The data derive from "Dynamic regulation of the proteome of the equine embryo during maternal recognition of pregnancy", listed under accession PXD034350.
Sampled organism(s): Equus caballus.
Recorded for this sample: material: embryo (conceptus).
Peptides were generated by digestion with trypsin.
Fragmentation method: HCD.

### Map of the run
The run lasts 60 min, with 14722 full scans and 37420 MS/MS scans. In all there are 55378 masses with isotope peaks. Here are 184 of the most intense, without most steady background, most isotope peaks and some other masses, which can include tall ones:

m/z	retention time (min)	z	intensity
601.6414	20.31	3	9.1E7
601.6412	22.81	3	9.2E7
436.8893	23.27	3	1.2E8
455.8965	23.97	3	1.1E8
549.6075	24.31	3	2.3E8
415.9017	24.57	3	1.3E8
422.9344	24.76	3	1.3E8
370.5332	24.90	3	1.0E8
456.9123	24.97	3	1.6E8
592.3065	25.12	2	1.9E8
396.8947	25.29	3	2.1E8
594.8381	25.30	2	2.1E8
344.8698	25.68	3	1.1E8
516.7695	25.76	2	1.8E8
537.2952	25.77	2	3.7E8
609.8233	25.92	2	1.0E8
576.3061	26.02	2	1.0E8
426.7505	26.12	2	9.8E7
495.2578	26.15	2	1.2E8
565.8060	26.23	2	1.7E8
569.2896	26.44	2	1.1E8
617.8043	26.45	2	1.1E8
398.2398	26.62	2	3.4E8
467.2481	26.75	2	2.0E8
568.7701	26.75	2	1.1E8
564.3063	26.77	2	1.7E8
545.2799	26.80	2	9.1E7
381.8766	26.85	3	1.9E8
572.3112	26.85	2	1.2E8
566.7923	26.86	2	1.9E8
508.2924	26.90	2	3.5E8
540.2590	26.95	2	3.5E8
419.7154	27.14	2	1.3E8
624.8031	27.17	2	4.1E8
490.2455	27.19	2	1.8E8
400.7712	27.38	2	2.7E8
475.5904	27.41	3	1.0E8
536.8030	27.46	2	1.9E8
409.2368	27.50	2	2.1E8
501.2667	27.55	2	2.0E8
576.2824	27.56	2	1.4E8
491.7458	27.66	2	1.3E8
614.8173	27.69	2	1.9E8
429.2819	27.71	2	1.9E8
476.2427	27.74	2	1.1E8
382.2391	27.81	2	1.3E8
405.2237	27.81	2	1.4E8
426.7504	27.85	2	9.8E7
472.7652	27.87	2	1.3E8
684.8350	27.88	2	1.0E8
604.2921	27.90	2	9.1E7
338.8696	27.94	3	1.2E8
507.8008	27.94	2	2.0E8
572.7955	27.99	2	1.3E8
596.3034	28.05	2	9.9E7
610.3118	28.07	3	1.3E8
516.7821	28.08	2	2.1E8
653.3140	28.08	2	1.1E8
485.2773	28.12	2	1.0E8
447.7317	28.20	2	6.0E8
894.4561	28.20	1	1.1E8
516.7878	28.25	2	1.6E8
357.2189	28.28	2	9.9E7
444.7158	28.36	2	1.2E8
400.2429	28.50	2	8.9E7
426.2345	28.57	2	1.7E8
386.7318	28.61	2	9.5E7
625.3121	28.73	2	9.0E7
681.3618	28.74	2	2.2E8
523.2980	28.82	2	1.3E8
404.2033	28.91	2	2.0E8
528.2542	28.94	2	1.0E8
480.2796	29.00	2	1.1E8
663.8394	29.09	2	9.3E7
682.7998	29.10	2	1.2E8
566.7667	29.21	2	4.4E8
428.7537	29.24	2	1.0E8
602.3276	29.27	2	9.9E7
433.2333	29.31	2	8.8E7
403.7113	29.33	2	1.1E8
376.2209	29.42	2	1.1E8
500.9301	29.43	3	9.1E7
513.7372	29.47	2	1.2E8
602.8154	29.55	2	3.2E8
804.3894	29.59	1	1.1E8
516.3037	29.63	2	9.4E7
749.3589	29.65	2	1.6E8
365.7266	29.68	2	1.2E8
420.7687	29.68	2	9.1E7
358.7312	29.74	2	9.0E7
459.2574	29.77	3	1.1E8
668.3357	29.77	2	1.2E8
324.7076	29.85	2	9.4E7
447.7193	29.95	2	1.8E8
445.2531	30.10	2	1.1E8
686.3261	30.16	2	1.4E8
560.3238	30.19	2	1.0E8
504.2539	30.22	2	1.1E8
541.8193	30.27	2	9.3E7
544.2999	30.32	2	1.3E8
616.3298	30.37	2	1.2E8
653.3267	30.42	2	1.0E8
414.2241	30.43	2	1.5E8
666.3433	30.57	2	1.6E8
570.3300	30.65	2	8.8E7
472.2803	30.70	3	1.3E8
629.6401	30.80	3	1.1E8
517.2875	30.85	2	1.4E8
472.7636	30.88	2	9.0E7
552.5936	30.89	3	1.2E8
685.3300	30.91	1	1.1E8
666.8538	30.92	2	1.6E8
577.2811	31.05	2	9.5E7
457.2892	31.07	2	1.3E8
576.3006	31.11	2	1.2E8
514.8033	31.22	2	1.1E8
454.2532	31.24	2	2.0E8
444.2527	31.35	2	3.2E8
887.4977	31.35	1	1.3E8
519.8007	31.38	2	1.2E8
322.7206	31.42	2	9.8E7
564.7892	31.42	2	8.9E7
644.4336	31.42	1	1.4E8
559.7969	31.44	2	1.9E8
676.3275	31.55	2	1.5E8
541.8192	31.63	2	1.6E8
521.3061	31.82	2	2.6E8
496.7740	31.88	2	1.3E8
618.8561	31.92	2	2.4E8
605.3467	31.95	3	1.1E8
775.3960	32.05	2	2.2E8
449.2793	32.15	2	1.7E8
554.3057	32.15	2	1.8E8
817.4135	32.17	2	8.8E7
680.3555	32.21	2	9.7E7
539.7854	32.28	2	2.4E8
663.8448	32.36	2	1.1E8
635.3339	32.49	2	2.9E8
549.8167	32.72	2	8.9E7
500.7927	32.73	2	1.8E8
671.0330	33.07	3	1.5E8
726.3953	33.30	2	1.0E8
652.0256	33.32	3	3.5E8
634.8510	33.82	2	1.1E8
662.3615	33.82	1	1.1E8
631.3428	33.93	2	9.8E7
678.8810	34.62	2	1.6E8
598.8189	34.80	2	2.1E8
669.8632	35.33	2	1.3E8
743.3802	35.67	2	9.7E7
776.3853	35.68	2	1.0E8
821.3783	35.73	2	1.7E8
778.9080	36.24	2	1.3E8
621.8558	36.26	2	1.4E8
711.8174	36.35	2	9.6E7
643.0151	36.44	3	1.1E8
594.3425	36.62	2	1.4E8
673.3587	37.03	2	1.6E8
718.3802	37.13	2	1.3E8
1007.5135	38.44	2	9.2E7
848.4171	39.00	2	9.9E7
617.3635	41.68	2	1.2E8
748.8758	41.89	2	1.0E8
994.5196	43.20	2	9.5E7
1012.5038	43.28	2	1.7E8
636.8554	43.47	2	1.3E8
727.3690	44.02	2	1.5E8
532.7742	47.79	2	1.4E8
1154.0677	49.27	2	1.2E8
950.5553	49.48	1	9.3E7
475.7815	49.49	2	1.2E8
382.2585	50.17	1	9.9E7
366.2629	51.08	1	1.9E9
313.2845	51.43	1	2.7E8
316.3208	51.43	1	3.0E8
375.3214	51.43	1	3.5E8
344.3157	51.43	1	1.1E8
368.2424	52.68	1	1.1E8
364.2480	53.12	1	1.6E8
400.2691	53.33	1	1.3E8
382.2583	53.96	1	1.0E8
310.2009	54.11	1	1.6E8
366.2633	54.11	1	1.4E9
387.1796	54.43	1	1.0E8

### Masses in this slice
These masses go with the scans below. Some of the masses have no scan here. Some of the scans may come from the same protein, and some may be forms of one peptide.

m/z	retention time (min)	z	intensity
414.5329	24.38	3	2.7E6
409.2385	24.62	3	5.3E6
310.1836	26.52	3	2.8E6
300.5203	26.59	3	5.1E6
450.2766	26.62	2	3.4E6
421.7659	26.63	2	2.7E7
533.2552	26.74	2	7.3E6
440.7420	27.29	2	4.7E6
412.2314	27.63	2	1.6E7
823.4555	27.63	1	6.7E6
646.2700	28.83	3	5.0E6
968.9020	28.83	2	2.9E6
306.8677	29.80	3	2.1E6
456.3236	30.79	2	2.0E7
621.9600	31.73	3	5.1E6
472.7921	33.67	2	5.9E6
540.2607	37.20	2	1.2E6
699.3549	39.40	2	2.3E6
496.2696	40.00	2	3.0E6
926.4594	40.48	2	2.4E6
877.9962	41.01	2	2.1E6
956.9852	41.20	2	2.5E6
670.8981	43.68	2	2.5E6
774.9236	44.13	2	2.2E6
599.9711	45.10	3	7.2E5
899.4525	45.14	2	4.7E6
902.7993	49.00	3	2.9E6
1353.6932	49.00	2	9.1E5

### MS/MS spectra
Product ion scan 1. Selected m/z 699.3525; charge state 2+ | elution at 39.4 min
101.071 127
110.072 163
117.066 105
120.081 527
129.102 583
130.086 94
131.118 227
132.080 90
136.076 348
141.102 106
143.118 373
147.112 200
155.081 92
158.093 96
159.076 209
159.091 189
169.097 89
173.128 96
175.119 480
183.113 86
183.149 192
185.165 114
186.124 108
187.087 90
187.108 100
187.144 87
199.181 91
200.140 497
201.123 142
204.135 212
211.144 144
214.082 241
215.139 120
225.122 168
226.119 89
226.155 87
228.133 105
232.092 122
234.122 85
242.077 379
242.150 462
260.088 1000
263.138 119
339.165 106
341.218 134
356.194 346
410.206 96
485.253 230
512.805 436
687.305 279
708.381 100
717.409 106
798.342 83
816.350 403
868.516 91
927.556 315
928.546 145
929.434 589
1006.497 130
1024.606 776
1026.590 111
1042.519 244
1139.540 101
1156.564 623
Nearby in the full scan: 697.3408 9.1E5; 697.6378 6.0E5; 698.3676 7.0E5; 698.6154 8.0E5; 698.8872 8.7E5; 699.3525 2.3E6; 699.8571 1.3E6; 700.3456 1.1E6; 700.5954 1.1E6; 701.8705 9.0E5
Proposed peptide: LQNLLESDYFR, probable, 90%
Ions assigned: 175.119 (y1 +R) | 485.253 (y3 +YF) | 687.305 (y5 +SD) | 816.350 (y6 +E) | 929.434 (y7 +L) | 1042.519 (y8 +L) | 1156.564 (y9 +N) | 242.150 (b2 +LQ) | 356.194 (b3 +N) | 158.093 (y1-NH3) | 798.342 (y6-H2O) | 1139.540 (y9-NH3) | 225.122 (b2-NH3) | 339.165 (b3-NH3) | 341.218 (NLL internal) | 101.071 (imm. Q) | 120.081 (imm. F) | 136.076 (imm. Y)

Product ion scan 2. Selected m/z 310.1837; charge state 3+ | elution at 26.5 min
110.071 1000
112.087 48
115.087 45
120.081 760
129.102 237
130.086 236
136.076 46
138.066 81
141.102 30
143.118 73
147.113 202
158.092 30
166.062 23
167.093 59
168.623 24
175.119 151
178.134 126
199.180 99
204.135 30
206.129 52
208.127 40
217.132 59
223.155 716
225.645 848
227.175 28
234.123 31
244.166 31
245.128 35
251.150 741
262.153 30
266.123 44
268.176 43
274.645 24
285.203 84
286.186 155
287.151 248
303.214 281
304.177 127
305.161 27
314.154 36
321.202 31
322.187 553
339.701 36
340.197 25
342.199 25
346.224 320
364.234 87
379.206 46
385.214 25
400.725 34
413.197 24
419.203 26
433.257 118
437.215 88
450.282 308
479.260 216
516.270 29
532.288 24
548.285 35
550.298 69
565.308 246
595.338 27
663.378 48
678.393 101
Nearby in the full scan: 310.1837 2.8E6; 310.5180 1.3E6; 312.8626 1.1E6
Proposed peptide: HLLDFRK, confident, 98%
Ions assigned: 147.113 (y1 +K) | 303.214 (y2 +R) | 450.282 (y3 +F) | 225.645 (y3++) | 565.308 (y4 +D) | 678.393 (y5 +L) | 339.701 (y5++) | 251.150 (b2 +HL) | 364.234 (b3 +L) | 479.260 (b4 +D) | 129.102 (y1-H2O) | 130.086 (y1-NH3) | 285.203 (y2-H2O) | 286.186 (y2-NH3) | 433.257 (y3-NH3) | 217.132 (y3-NH3++) | 548.285 (y4-NH3) | 274.645 (y4-NH3++) | 346.224 (b3-H2O) | 223.155 (a2) | 304.177 (parent-H2O+++) | 199.180 (LL-CO internal) | 227.175 (LL internal) | 342.199 (LLD internal) | 419.203 (DFR internal) | 532.288 (LDFR internal) | 110.071 (imm. H) | 112.087 (imm. R-NH3) | 120.081 (imm. F)

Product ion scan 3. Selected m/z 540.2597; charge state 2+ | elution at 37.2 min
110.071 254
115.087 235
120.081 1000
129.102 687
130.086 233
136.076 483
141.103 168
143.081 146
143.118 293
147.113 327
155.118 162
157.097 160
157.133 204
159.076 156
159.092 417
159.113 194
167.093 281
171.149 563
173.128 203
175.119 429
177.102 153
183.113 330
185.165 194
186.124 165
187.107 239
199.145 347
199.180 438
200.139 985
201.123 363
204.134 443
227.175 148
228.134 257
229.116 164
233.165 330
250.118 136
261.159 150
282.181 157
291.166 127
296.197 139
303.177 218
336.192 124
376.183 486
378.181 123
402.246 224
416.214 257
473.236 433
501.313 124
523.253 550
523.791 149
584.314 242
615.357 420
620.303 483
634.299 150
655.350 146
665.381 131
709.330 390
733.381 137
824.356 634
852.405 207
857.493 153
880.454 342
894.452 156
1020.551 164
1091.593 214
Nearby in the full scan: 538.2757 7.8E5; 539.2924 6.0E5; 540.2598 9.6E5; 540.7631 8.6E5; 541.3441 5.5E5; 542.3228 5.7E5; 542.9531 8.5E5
Proposed peptide: AAIDWFD(+57.02)GK, likely, 75%
Ions assigned: 147.113 (y1 +K) | 204.134 (y2 +G) | 376.183 (y3 +D(+57.02)) | 523.253 (y4 +F) | 709.330 (y5 +W) | 824.356 (y6 +D) | 143.081 (b2 +AA) | 129.102 (y1-H2O) | 130.086 (y1-NH3) | 186.124 (y2-H2O) | 187.107 (y2-NH3) | 115.087 (a2) | 120.081 (imm. F) | 159.092 (imm. W)

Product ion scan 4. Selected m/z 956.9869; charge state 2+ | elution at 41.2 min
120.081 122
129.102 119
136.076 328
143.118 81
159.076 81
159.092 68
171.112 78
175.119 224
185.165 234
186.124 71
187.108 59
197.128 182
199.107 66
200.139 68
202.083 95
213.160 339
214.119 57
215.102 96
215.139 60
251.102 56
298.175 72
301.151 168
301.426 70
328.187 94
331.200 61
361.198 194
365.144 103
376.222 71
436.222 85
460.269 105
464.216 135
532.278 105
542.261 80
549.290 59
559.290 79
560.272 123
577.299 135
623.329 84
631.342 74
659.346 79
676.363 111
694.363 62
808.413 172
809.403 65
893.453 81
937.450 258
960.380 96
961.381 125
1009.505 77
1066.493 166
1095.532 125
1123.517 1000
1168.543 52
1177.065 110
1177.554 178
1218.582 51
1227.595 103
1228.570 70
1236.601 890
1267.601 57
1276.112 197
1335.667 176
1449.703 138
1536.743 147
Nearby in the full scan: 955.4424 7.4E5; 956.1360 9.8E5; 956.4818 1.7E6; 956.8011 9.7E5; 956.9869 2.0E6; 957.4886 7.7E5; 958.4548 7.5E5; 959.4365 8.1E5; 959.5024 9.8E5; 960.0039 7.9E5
Proposed peptide: VLYSNVLGEENAYVWR isolated at M+1, confident, 99%
Ions assigned: 175.119 (y1 +R) | 361.198 (y2 +W) | 460.269 (y3 +V) | 623.329 (y4 +Y) | 694.363 (y5 +A) | 808.413 (y6 +N) | 937.450 (y7 +E) | 1066.493 (y8 +E) | 1123.517 (y9 +G) | 1236.601 (y10 +L) | 1335.667 (y11 +V) | 1449.703 (y12 +N) | 1536.743 (y13 +S) | 213.160 (b2 +VL) | 376.222 (b3 +Y) | 577.299 (b5 +SN) | 676.363 (b6 +V) | 559.290 (b5-H2O) | 560.272 (b5-NH3) | 659.346 (b6-NH3) | 185.165 (a2) | 143.118 (LG-CO internal) | 171.112 (LG internal) | 186.124 (NV-CO internal) | 202.083 (SN internal) | 214.119 (NV internal) | 251.102 (YS internal) | 301.151 (SNV internal) | 365.144 (YSN internal) | 464.216 (YSNV internal) | 136.076 (imm. Y) | 159.092 (imm. W)

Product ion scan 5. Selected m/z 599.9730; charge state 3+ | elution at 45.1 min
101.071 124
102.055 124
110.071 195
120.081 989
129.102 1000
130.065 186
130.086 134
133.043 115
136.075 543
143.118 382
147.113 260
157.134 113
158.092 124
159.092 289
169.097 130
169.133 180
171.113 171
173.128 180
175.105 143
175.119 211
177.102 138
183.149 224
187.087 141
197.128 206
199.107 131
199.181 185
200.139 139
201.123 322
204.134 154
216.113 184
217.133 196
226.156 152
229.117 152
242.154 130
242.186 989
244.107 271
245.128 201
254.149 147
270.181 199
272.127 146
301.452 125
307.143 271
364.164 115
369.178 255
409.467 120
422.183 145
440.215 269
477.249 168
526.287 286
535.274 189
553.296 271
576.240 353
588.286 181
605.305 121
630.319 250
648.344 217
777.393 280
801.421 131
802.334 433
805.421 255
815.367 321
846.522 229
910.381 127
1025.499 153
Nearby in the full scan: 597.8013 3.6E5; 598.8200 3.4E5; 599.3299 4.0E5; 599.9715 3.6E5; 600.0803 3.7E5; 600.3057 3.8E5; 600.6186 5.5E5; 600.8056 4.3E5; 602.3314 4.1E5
Proposed peptide: GWAPTFIGYSLQGLC(+57.02)K, probable, 90%
Ions assigned: 147.113 (y1 +K) | 307.143 (y2 +C(+57.02)) | 477.249 (y4 +GL) | 605.305 (y5 +Q) | 805.421 (y7 +SL) | 1025.499 (y9 +GY) | 244.107 (b2 +GW) | 129.102 (y1-H2O) | 130.086 (y1-NH3) | 216.113 (a2) | 101.071 (imm. Q) | 120.081 (imm. F) | 133.043 (imm. C(cam)) | 136.075 (imm. Y) | 159.092 (imm. W)

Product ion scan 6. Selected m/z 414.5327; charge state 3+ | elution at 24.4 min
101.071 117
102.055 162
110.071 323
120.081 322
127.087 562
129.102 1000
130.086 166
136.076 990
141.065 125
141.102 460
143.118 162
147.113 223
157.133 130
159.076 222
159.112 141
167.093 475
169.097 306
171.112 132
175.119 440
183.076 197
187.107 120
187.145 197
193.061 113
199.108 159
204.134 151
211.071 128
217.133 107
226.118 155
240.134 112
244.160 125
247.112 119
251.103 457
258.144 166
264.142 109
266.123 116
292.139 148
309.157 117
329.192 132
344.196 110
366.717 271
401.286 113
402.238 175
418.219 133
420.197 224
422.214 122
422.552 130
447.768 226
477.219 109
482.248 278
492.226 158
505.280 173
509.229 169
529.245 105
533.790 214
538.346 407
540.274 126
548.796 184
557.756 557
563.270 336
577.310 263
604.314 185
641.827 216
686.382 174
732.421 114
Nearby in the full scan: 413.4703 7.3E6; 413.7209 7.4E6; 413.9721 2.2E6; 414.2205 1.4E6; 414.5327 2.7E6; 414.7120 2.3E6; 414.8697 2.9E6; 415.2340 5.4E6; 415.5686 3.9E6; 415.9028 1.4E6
Proposed peptide: DYC(+57.02)AH(+57.02)HLIR, likely, 75%
Ions assigned: 175.119 (y1 +R) | 401.286 (y3 +LI) | 538.346 (y4 +H) | 732.421 (y5 +H(+57.02)) | 366.717 (y5++) | 402.238 (y6++ +A) | 482.248 (y7++ +C(+57.02)) | 251.103 (a2) | 110.071 (imm. H) | 136.076 (imm. Y)

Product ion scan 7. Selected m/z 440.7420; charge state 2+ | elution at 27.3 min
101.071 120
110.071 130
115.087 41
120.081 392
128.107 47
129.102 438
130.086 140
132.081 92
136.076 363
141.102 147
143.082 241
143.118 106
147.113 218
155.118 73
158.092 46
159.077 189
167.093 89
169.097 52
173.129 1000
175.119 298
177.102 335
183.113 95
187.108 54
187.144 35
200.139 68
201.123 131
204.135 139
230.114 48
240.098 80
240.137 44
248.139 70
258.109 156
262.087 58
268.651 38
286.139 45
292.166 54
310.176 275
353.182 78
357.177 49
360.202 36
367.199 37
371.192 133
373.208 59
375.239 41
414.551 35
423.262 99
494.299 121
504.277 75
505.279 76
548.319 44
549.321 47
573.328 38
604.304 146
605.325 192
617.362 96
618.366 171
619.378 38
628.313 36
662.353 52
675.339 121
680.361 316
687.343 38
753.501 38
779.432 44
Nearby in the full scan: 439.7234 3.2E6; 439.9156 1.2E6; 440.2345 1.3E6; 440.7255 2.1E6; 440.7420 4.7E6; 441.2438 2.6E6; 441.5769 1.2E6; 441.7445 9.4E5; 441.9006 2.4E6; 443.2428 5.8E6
Proposed peptide: TVE(+57.02)ALYK, probable, 90%
Ions assigned: 147.113 (y1 +K) | 310.176 (y2 +Y) | 423.262 (y3 +L) | 494.299 (y4 +A) | 680.361 (y5 +E(+57.02)) | 779.432 (y6 +V) | 201.123 (b2 +TV) | 129.102 (y1-H2O) | 130.086 (y1-NH3) | 292.166 (y2-H2O) | 662.353 (y5-H2O) | 183.113 (b2-H2O) | 173.129 (a2) | 353.182 (E(+57.02)AL-H2O internal) | 357.177 (VE(+57.02)A internal) | 371.192 (E(+57.02)AL internal) | 136.076 (imm. Y)

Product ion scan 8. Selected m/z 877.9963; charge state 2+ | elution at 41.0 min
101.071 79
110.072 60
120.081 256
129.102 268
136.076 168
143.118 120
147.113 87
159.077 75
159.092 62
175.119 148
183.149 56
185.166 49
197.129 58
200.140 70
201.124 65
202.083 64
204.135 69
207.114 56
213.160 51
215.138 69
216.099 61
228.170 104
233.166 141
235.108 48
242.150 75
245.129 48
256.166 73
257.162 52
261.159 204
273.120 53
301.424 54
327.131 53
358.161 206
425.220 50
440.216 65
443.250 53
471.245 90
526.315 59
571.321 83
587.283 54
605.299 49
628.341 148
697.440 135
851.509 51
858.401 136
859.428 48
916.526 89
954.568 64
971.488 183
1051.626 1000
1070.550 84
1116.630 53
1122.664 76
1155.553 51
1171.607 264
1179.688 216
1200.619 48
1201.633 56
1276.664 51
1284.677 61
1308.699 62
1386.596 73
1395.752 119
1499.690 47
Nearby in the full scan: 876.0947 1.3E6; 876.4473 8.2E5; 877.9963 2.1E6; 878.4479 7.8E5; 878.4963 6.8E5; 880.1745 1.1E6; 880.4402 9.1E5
Proposed peptide: LFVSEGAPGSLPVLAAAR, probable, 90%
Ions assigned: 175.119 (y1 +R) | 697.440 (y7) | 954.568 (y10 +GSL) | 1051.626 (y11 +P) | 526.315 (y11++) | 1122.664 (y12 +A) | 1179.688 (y13 +G) | 1395.752 (y15 +SE) | 261.159 (b2 +LF) | 233.166 (a2) | 256.166 (LAA internal) | 120.081 (imm. F)

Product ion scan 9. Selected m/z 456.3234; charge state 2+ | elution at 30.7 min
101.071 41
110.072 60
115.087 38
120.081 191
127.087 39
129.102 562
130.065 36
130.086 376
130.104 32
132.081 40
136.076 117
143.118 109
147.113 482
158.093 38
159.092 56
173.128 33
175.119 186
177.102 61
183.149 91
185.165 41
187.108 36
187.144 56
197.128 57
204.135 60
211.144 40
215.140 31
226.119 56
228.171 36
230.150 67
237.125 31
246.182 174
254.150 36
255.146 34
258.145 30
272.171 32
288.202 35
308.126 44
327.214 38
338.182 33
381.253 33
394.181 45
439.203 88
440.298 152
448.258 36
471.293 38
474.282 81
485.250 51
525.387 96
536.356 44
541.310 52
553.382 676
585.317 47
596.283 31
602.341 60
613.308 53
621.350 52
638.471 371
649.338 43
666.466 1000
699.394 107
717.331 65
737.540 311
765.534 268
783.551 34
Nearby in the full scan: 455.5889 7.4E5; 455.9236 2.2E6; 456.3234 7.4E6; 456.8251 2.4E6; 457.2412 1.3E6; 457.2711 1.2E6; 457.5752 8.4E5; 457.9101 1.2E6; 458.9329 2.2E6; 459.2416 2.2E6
Proposed peptide: GLRILLVK, confident, 99%
Ions assigned: 147.113 (y1 +K) | 246.182 (y2 +V) | 327.214 (b3 +GLR) | 440.298 (b4 +I) | 553.382 (b5 +L) | 666.466 (b6 +L) | 765.534 (b7 +V) | 129.102 (y1-H2O) | 130.086 (y1-NH3) | 228.171 (y2-H2O) | 536.356 (b5-NH3) | 143.118 (a2) | 525.387 (a5) | 638.471 (a6) | 737.540 (a7) | 130.104 (y1-H2O isotope)

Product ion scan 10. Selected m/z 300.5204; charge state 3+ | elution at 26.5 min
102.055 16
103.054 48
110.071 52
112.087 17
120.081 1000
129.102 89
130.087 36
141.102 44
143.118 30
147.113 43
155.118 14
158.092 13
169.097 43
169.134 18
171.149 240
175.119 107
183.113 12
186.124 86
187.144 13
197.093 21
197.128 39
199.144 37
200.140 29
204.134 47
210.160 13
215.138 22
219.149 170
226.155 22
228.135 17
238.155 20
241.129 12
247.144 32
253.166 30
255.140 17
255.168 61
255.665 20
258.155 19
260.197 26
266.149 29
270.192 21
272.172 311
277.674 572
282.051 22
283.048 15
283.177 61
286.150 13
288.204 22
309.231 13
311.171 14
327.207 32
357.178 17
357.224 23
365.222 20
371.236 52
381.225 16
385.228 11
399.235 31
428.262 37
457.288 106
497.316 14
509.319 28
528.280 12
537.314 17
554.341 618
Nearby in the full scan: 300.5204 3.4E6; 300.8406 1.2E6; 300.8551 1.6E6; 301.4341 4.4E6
Proposed peptide: FVVPK(+57.02)PR, probable, 90%
Ions assigned: 175.119 (y1 +R) | 272.172 (y2 +P) | 457.288 (y3 +K(+57.02)) | 554.341 (y4 +P) | 277.674 (y4++) | 327.207 (y5++ +V) | 247.144 (b2 +FV) | 158.092 (y1-NH3) | 537.314 (y4-NH3) | 219.149 (a2) | 169.134 (VP-CO internal) | 171.149 (VV-CO internal) | 197.128 (VP internal) | 199.144 (VV internal) | 283.177 (PK(+57.02) internal) | 112.087 (imm. R-NH3) | 120.081 (imm. F)

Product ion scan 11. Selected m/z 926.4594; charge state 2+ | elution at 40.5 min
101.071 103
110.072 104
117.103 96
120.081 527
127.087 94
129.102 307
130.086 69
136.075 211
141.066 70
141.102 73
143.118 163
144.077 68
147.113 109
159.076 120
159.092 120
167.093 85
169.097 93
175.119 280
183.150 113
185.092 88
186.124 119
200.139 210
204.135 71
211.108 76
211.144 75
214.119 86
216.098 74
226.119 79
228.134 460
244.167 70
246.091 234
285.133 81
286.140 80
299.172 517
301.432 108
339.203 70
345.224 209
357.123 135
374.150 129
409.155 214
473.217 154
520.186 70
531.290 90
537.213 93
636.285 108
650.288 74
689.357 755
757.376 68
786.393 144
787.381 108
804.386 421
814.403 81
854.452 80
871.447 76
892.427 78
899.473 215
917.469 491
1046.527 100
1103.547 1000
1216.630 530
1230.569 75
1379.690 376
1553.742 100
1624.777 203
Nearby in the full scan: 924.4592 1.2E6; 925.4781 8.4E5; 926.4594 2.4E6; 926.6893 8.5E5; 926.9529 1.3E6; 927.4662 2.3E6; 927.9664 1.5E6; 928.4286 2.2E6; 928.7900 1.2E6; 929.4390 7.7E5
Proposed peptide: no confident match

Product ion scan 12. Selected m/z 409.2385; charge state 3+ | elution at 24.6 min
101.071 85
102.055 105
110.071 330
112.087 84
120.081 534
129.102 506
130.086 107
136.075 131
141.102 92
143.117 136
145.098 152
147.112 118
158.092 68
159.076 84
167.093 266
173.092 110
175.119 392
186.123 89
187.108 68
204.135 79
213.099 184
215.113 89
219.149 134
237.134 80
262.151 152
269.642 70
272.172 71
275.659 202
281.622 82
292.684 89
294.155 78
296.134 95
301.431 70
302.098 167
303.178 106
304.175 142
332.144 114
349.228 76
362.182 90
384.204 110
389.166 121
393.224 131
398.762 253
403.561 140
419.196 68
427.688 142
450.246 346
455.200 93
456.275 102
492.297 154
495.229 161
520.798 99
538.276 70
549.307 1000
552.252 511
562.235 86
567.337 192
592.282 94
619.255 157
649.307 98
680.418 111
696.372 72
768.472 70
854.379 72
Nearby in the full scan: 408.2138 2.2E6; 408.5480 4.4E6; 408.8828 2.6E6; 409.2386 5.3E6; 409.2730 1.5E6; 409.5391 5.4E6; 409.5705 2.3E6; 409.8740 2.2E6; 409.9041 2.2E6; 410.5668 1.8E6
Proposed peptide: KGEDVLGPVRR, confident, 99%
Ions assigned: 175.119 (y1 +R) | 292.684 (y5++) | 349.228 (y6++ +L) | 398.762 (y7++ +V) | 456.275 (y8++ +D) | 520.798 (y9++ +E) | 549.307 (y10++ +G) | 186.123 (b2 +KG) | 158.092 (y1-NH3) | 567.337 (y5-NH3) | 680.418 (y6-NH3) | 403.561 (parent-NH3+++) | 302.098 (GED internal) | 102.055 (imm. E) | 112.087 (imm. R-NH3)

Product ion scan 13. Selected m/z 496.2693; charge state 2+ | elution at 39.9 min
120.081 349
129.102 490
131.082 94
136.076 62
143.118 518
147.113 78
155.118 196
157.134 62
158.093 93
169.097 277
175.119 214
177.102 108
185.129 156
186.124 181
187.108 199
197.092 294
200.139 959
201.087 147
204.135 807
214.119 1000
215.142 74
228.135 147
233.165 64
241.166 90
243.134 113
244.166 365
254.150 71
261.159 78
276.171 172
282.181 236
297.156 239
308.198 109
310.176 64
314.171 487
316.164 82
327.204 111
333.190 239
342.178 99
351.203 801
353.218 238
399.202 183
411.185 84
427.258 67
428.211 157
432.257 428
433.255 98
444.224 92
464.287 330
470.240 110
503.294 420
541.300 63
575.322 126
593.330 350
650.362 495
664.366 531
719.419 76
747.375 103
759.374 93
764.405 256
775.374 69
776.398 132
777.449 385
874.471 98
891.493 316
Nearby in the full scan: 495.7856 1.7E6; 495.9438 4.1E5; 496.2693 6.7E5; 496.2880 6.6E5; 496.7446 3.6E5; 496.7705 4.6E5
Proposed peptide: unknown

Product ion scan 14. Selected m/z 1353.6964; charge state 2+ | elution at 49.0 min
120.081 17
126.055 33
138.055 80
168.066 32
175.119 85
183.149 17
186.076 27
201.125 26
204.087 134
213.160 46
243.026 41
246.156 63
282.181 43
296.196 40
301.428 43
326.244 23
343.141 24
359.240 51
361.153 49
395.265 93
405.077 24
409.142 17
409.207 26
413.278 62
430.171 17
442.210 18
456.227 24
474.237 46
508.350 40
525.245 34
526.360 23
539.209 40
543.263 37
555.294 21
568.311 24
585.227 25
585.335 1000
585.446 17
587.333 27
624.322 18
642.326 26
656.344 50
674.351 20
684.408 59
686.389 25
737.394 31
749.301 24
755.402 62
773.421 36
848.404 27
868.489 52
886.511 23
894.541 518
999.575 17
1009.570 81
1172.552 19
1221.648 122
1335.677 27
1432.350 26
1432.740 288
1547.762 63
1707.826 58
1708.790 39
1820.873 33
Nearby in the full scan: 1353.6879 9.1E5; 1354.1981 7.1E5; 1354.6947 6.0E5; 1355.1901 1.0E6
Proposed peptide: VLLSIC(+57.02)SLLC(+57.02)DPNPDDPLVPEIAR, confident, 99%
Ions assigned: 175.119 (y1 +R) | 246.156 (y2 +A) | 359.240 (y3 +I) | 585.335 (y5 +PE) | 684.408 (y6 +V) | 894.541 (y8 +PL) | 1009.570 (y9 +D) | 1221.648 (y11 +PD) | 1335.677 (y12 +N) | 1432.740 (y13 +P) | 1547.762 (y14 +D) | 1820.873 (y16 +LC(+57.02)) | 213.160 (b2 +VL) | 326.244 (b3 +L) | 413.278 (b4 +S) | 526.360 (b5 +I) | 686.389 (b6 +C(+57.02)) | 773.421 (b7 +S) | 886.511 (b8 +L) | 568.311 (y5-NH3) | 395.265 (b4-H2O) | 508.350 (b5-H2O) | 755.402 (b7-H2O) | 868.489 (b8-H2O) | 201.125 (LS internal) | 343.141 (SIC(+57.02)-H2O internal) | 361.153 (SIC(+57.02) internal) | 474.237 (LSIC(+57.02) internal) | 539.209 (PNPDD internal)

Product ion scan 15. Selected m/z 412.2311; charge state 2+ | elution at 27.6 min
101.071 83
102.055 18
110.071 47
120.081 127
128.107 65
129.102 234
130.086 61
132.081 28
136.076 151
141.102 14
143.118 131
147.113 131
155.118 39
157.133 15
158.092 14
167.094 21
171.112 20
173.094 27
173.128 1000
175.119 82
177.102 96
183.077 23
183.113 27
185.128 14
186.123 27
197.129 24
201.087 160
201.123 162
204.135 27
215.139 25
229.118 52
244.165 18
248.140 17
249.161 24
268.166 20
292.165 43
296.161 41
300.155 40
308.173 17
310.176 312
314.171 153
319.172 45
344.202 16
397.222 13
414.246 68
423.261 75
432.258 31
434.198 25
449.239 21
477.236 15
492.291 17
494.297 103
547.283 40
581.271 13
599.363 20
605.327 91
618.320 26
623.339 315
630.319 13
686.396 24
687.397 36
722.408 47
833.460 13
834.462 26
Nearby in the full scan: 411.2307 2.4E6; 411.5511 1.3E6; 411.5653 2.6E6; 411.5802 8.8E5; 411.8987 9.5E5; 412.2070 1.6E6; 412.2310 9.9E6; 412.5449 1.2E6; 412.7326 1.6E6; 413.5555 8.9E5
Relative to scan 7, the neutral mass is about 57.02 Da lighter. Recurring here: scan 7's b2, y1, y2, y3 and y4. Moved by the same mass: that scan's y5 to 623.339, y6 to 722.408.
Proposed peptide: TVEALYK, confident, 99%
Ions assigned: 147.113 (y1 +K) | 310.176 (y2 +Y) | 423.261 (y3 +L) | 494.297 (y4 +A) | 623.339 (y5 +E) | 722.408 (y6 +V) | 201.123 (b2 +TV) | 129.102 (y1-H2O) | 130.086 (y1-NH3) | 292.165 (y2-H2O) | 605.327 (y5-H2O) | 183.113 (b2-H2O) | 173.128 (a2) | 157.133 (AL-CO internal) | 173.094 (EA-CO internal) | 183.077 (EA-H2O internal) | 185.128 (AL internal) | 201.087 (EA internal) | 229.118 (VE internal) | 296.161 (EAL-H2O internal) | 300.155 (VEA internal) | 314.171 (EAL internal) | 477.236 (EALY internal) | 102.055 (imm. E) | 136.076 (imm. Y)
Likely interfering peptide: GIVEFSGKPAAR, charge 3, m/z 411.23; its peaks: 171.112 (b2) | 175.119 (y1) | 414.246 (y4) | 599.363 (y6) | 686.396 (y7) | 833.460 (y8)

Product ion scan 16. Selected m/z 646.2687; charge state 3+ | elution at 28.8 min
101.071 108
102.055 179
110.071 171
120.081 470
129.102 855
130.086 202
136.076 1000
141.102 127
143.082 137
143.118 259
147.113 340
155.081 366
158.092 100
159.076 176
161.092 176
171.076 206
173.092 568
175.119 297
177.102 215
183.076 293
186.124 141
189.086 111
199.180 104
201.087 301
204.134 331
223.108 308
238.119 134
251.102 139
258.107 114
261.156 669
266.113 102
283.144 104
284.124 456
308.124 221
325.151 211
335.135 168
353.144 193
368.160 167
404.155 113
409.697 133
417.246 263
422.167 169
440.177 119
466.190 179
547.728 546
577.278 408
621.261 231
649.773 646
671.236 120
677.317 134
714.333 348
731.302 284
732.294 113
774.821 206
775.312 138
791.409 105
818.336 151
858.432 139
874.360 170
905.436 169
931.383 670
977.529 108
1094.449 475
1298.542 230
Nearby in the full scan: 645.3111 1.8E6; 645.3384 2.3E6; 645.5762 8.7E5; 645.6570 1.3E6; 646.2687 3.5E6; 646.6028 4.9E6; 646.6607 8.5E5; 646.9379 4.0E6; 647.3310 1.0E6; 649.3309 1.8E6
Proposed peptide: EATSSYGFYGC(+57.02)HC(+57.02)GVGGK, confident, 99%
Ions assigned: 147.113 (y1 +K) | 204.134 (y2 +G) | 261.156 (y3 +G) | 417.246 (y5 +GV) | 577.278 (y6 +C(+57.02)) | 714.333 (y7 +H) | 874.360 (y8 +C(+57.02)) | 931.383 (y9 +G) | 1094.449 (y10 +Y) | 547.728 (y10++) | 621.261 (y11++ +F) | 1298.542 (y12 +G) | 649.773 (y12++) | 731.302 (y13++ +Y) | 774.821 (y14++ +S) | 818.336 (y15++ +S) | 201.087 (b2 +EA) | 129.102 (y1-H2O) | 130.086 (y1-NH3) | 186.124 (y2-H2O) | 183.076 (b2-H2O) | 284.124 (b3-H2O) | 102.055 (a1) | 173.092 (a2) | 161.092 (TS-CO internal) | 171.076 (TS-H2O internal) | 189.086 (TS internal) | 223.108 (SY-CO internal) | 251.102 (SY internal) | 308.124 (SYG internal) | 368.160 (YGF internal) | 110.071 (imm. H) | 120.081 (imm. F) | 136.076 (imm. Y)

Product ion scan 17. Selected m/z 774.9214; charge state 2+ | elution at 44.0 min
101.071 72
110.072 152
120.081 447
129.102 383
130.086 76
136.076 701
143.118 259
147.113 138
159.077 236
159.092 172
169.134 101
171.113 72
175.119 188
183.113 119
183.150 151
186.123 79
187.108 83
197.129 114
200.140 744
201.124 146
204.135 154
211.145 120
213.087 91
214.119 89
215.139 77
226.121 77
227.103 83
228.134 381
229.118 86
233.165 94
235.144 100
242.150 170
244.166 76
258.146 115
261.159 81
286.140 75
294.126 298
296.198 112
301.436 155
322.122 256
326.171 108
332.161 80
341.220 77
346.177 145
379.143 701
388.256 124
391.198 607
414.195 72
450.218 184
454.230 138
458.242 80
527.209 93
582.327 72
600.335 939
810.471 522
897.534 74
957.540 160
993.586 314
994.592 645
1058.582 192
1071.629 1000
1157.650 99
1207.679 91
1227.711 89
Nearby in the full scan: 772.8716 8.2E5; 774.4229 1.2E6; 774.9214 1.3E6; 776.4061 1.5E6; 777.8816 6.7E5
Proposed peptide: NLYVTFPIPDLQK isolated at M+1, probable, 90%
Ions assigned: 147.113 (y1 +K) | 388.256 (y3 +LQ) | 600.335 (y5 +PD) | 810.471 (y7 +PI) | 957.540 (y8 +F) | 1058.582 (y9 +T) | 1157.650 (y10 +V) | 228.134 (b2 +NL) | 391.198 (b3 +Y) | 129.102 (y1-H2O) | 130.086 (y1-NH3) | 258.146 (y2-NH3) | 582.327 (y5-H2O) | 200.140 (a2) | 326.171 (IPD internal) | 346.177 (TFP internal) | 454.230 (PDLQ internal) | 101.071 (imm. Q) | 120.081 (imm. F) | 136.076 (imm. Y)

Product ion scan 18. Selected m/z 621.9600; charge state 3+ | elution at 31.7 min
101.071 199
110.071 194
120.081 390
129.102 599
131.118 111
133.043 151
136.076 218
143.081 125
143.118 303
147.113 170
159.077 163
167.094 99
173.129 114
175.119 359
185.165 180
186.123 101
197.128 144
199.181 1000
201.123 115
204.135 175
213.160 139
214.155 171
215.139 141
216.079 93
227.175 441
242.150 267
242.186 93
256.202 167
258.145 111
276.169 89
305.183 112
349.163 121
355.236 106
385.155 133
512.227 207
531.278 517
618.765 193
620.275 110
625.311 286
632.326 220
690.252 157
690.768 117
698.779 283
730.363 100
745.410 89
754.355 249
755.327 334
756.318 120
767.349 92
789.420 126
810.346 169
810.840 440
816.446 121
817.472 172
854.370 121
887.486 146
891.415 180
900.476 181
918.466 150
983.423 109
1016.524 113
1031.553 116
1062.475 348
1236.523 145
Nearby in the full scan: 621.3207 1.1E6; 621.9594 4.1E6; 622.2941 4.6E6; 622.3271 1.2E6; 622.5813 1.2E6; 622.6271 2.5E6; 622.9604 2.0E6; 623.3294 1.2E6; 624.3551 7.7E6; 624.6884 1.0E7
Proposed peptide: unidentified

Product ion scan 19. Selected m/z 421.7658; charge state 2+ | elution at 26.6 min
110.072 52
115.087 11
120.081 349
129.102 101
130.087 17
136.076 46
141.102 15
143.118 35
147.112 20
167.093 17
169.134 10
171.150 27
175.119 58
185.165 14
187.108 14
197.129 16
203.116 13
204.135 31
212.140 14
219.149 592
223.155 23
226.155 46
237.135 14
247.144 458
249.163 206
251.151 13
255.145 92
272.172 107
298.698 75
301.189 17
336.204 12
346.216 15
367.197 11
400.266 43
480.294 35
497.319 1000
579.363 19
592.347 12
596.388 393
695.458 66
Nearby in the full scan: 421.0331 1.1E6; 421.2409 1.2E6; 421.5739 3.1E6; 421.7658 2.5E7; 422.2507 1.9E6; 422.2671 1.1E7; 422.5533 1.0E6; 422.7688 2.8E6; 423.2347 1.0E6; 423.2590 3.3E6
Compared with scan 10, this peptide measures about 57.02 Da lighter. The peaks in common include scan 10's b2, y1 and y2. Moved by the same mass, divided by the ion's charge: that scan's y3 to 400.266, y4 to 497.319, y4++ to 249.163, y5++ to 298.698.
Proposed peptide: FVVPKPR, confident, 99%
Ions assigned: 175.119 (y1 +R) | 272.172 (y2 +P) | 400.266 (y3 +K) | 497.319 (y4 +P) | 249.163 (y4++) | 596.388 (y5 +V) | 298.698 (y5++) | 695.458 (y6 +V) | 247.144 (b2 +FV) | 346.216 (b3 +V) | 255.145 (y2-NH3) | 480.294 (y4-NH3) | 579.363 (y5-NH3) | 219.149 (a2) | 169.134 (VP-CO internal) | 197.129 (VP internal) | 226.155 (PK internal) | 120.081 (imm. F)

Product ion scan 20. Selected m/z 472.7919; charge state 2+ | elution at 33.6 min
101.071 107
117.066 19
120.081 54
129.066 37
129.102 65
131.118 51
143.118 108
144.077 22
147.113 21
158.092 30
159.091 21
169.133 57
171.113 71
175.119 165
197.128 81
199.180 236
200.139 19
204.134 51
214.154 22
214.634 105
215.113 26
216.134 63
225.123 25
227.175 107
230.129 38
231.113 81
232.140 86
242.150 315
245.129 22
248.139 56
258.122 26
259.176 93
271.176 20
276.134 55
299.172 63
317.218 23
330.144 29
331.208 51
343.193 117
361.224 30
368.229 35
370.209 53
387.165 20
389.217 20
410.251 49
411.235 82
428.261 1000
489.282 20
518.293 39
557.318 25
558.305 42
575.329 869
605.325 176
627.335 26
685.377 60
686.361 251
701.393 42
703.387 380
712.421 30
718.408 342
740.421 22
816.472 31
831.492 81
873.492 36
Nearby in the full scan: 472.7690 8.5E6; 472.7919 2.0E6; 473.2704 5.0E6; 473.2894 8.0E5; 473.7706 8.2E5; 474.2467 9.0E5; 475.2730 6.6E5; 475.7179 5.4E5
Proposed peptide: ILLSTLER, confident, 98%
Ions assigned: 175.119 (y1 +R) | 518.293 (y4 +TLE) | 605.325 (y5 +S) | 718.408 (y6 +L) | 831.492 (y7 +L) | 227.175 (b2 +IL) | 158.092 (y1-NH3) | 199.180 (a2)

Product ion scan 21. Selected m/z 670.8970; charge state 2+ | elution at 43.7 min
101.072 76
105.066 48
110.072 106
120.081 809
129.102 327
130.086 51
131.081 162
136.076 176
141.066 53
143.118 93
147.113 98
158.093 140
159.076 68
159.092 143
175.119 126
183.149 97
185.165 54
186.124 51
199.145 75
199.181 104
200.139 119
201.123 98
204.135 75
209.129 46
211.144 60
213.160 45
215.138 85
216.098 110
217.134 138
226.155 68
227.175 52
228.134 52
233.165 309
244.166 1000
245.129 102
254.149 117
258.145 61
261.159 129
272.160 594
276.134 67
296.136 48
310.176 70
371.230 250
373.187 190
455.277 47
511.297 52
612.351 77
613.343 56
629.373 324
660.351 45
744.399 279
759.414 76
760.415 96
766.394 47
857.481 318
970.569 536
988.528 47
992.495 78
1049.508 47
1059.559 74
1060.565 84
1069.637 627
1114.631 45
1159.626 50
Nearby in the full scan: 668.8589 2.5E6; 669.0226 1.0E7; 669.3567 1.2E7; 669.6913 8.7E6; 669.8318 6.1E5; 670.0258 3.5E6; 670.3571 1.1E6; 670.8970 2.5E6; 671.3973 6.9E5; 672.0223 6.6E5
Proposed peptide: (+57.02)-TLVLLDNLNLR, likely, 80%
Ions assigned: 175.119 (y1 +R) | 629.373 (y5) | 744.399 (y6 +D) | 857.481 (y7 +L) | 970.569 (y8 +L) | 1069.637 (y9 +V) | 159.076 (b1 +(+57.02)-T) | 272.160 (b2 +L) | 371.230 (b3 +V) | 158.093 (y1-NH3) | 612.351 (y5-NH3) | 254.149 (b2-H2O) | 131.081 (a1) | 244.166 (a2) | 185.165 (LV-CO internal) | 199.181 (LL-CO internal) | 200.139 (NL-CO internal) | 213.160 (LV internal) | 227.175 (LL internal) | 228.134 (NL internal)

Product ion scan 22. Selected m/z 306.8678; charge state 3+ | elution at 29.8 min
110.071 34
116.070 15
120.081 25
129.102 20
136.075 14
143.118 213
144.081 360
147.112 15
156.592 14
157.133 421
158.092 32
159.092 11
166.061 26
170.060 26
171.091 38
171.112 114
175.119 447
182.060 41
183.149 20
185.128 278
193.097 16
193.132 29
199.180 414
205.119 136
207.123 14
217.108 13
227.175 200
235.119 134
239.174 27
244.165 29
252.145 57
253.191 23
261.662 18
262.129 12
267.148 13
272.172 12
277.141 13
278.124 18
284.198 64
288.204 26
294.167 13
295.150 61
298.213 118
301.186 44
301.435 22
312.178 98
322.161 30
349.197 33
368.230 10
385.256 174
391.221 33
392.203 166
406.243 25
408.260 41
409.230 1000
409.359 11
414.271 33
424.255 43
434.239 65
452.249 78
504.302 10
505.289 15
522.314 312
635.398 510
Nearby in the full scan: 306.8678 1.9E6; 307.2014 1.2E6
Proposed peptide: VAILIPHR, confident, 99%
Ions assigned: 175.119 (y1 +R) | 312.178 (y2 +H) | 156.592 (y2++) | 409.230 (y3 +P) | 205.119 (y3++) | 522.314 (y4 +I) | 261.662 (y4++) | 635.398 (y5 +L) | 171.112 (b2 +VA) | 284.198 (b3 +I) | 158.092 (y1-NH3) | 294.167 (y2-H2O) | 295.150 (y2-NH3) | 391.221 (y3-H2O) | 392.203 (y3-NH3) | 504.302 (y4-H2O) | 505.289 (y4-NH3) | 143.118 (a2) | 157.133 (AI-CO internal) | 185.128 (AI internal) | 199.180 (IL-CO internal) | 207.123 (PH-CO internal) | 227.175 (IL internal) | 235.119 (PH internal) | 298.213 (AIL internal) | 110.071 (imm. H)

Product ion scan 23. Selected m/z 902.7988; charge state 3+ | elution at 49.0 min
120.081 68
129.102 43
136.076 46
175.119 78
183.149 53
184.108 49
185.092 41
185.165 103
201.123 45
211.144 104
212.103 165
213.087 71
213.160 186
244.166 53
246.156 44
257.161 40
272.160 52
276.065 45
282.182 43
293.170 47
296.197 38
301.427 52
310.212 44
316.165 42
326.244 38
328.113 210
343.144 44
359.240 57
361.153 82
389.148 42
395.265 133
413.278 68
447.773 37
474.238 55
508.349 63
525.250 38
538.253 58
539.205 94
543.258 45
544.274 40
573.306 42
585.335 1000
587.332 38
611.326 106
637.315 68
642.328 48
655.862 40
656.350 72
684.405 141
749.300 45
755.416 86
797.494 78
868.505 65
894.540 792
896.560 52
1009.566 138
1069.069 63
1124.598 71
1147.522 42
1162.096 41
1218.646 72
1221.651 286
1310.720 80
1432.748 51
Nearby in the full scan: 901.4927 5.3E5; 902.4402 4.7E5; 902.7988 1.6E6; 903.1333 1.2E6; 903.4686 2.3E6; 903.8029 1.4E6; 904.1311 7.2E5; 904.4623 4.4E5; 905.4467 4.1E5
Same neutral mass as scan 14, at another charge and at about the same time. Shared peaks include scan 14's y2, y3, y5, y6, y8, y9, y11 and y13.
Proposed peptide: VLLSIC(+57.02)SLLC(+57.02)DPNPDDPLVPEIAR, confident, 99%
Ions assigned: 175.119 (y1 +R) | 246.156 (y2 +A) | 359.240 (y3 +I) | 585.335 (y5 +PE) | 293.170 (y5++) | 684.405 (y6 +V) | 797.494 (y7 +L) | 894.540 (y8 +P) | 447.773 (y8++) | 1009.566 (y9 +D) | 1124.598 (y10 +D) | 1221.651 (y11 +P) | 611.326 (y11++) | 1432.748 (y13 +PN) | 213.160 (b2 +VL) | 326.244 (b3 +L) | 413.278 (b4 +S) | 395.265 (b4-H2O) | 508.349 (b5-H2O) | 755.416 (b7-H2O) | 868.505 (b8-H2O) | 185.165 (a2) | 183.149 (PL-CO internal) | 184.108 (PN-CO internal) | 185.092 (DP-CO internal) | 201.123 (LS internal) | 211.144 (PL internal) | 212.103 (PN internal) | 213.087 (DP internal) | 276.065 (C(+57.02)D internal) | 310.212 (PLV internal) | 328.113 (PDD internal) | 343.144 (SIC(+57.02)-H2O internal) | 361.153 (SIC(+57.02) internal) | 389.148 (LC(+57.02)D internal) | 474.238 (LSIC(+57.02) internal) | 538.253 (PDDPL internal) | 637.315 (PDDPLV internal)

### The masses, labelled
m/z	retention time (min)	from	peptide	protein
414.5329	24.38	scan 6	DYC(+57.02)AH(+57.02)HLIR (uncertain)	NDUFB7, if the peptide is right
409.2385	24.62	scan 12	KGEDVLGPVRR	MARS1
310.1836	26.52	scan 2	HLLDFRK	PLA2G2A
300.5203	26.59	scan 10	FVVPK(+57.02)PR	SLC25A3
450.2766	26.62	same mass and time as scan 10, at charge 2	FVVPK(+57.02)PR	SLC25A3
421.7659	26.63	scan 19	FVVPKPR	SLC25A3
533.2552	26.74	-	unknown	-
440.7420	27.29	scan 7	TVE(+57.02)ALYK	SLC25A3
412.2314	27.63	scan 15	TVEALYK	SLC25A3
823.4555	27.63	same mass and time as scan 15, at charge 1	TVEALYK	SLC25A3
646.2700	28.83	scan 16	EATSSYGFYGC(+57.02)HC(+57.02)GVGGK	PLA2G2A
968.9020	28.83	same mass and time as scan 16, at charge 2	EATSSYGFYGC(+57.02)HC(+57.02)GVGGK	PLA2G2A
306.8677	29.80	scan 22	VAILIPHR	B4GALT4
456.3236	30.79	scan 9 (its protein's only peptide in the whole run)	GLRILLVK	PARP14 (rests on one peptide)
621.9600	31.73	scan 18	unknown	-
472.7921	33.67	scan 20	ILLSTLER	MTHFD1
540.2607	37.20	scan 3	AAIDWFD(+57.02)GK (uncertain)	RNA-binding protein FUS (A0A9L0SJ29), if the peptide is right
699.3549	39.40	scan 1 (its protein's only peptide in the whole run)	LQNLLESDYFR	ERO1A (rests on one peptide)
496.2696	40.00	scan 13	unknown	-
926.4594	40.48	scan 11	unknown	-
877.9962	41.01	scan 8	LFVSEGAPGSLPVLAAAR	MARS1
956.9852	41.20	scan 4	VLYSNVLGEENAYVWR isolated at M+1	SLC25A3
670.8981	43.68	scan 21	(+57.02)-TLVLLDNLNLR (uncertain)	DDOST, if the peptide is right
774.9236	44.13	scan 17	NLYVTFPIPDLQK isolated at M+1	-
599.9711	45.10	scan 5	GWAPTFIGYSLQGLC(+57.02)K	SLC25A3
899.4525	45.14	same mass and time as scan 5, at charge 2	GWAPTFIGYSLQGLC(+57.02)K	SLC25A3
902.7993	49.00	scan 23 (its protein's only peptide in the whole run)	VLLSIC(+57.02)SLLC(+57.02)DPNPDDPLVPEIAR	UBC core domain-containing protein (A0A9L0R5S6) (rests on one peptide)
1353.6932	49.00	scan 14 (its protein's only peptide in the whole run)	VLLSIC(+57.02)SLLC(+57.02)DPNPDDPLVPEIAR	UBC core domain-containing protein (A0A9L0R5S6) (rests on one peptide)

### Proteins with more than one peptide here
- Scans 2 and 16: 2 peptides of Phospholipase A2 (PLA2G2A, A0A9L0RFD9). These scans cover residues 117-123 and 132-149 of its 240 residues.
- Scans 4, 5, 7, 10, 15 and 19: 4 peptides of Solute carrier family 25 member 3 (SLC25A3, F7D0U2). These scans cover residues 166-181, 190-205 and 285-298 of its 406 residues.
- Scans 8 and 12: 2 peptides of Methionine--tRNA ligase, cytoplasmic (MARS1, A0A9L0SD70). These scans cover residues 3-20 and 109-119 of its 938 residues.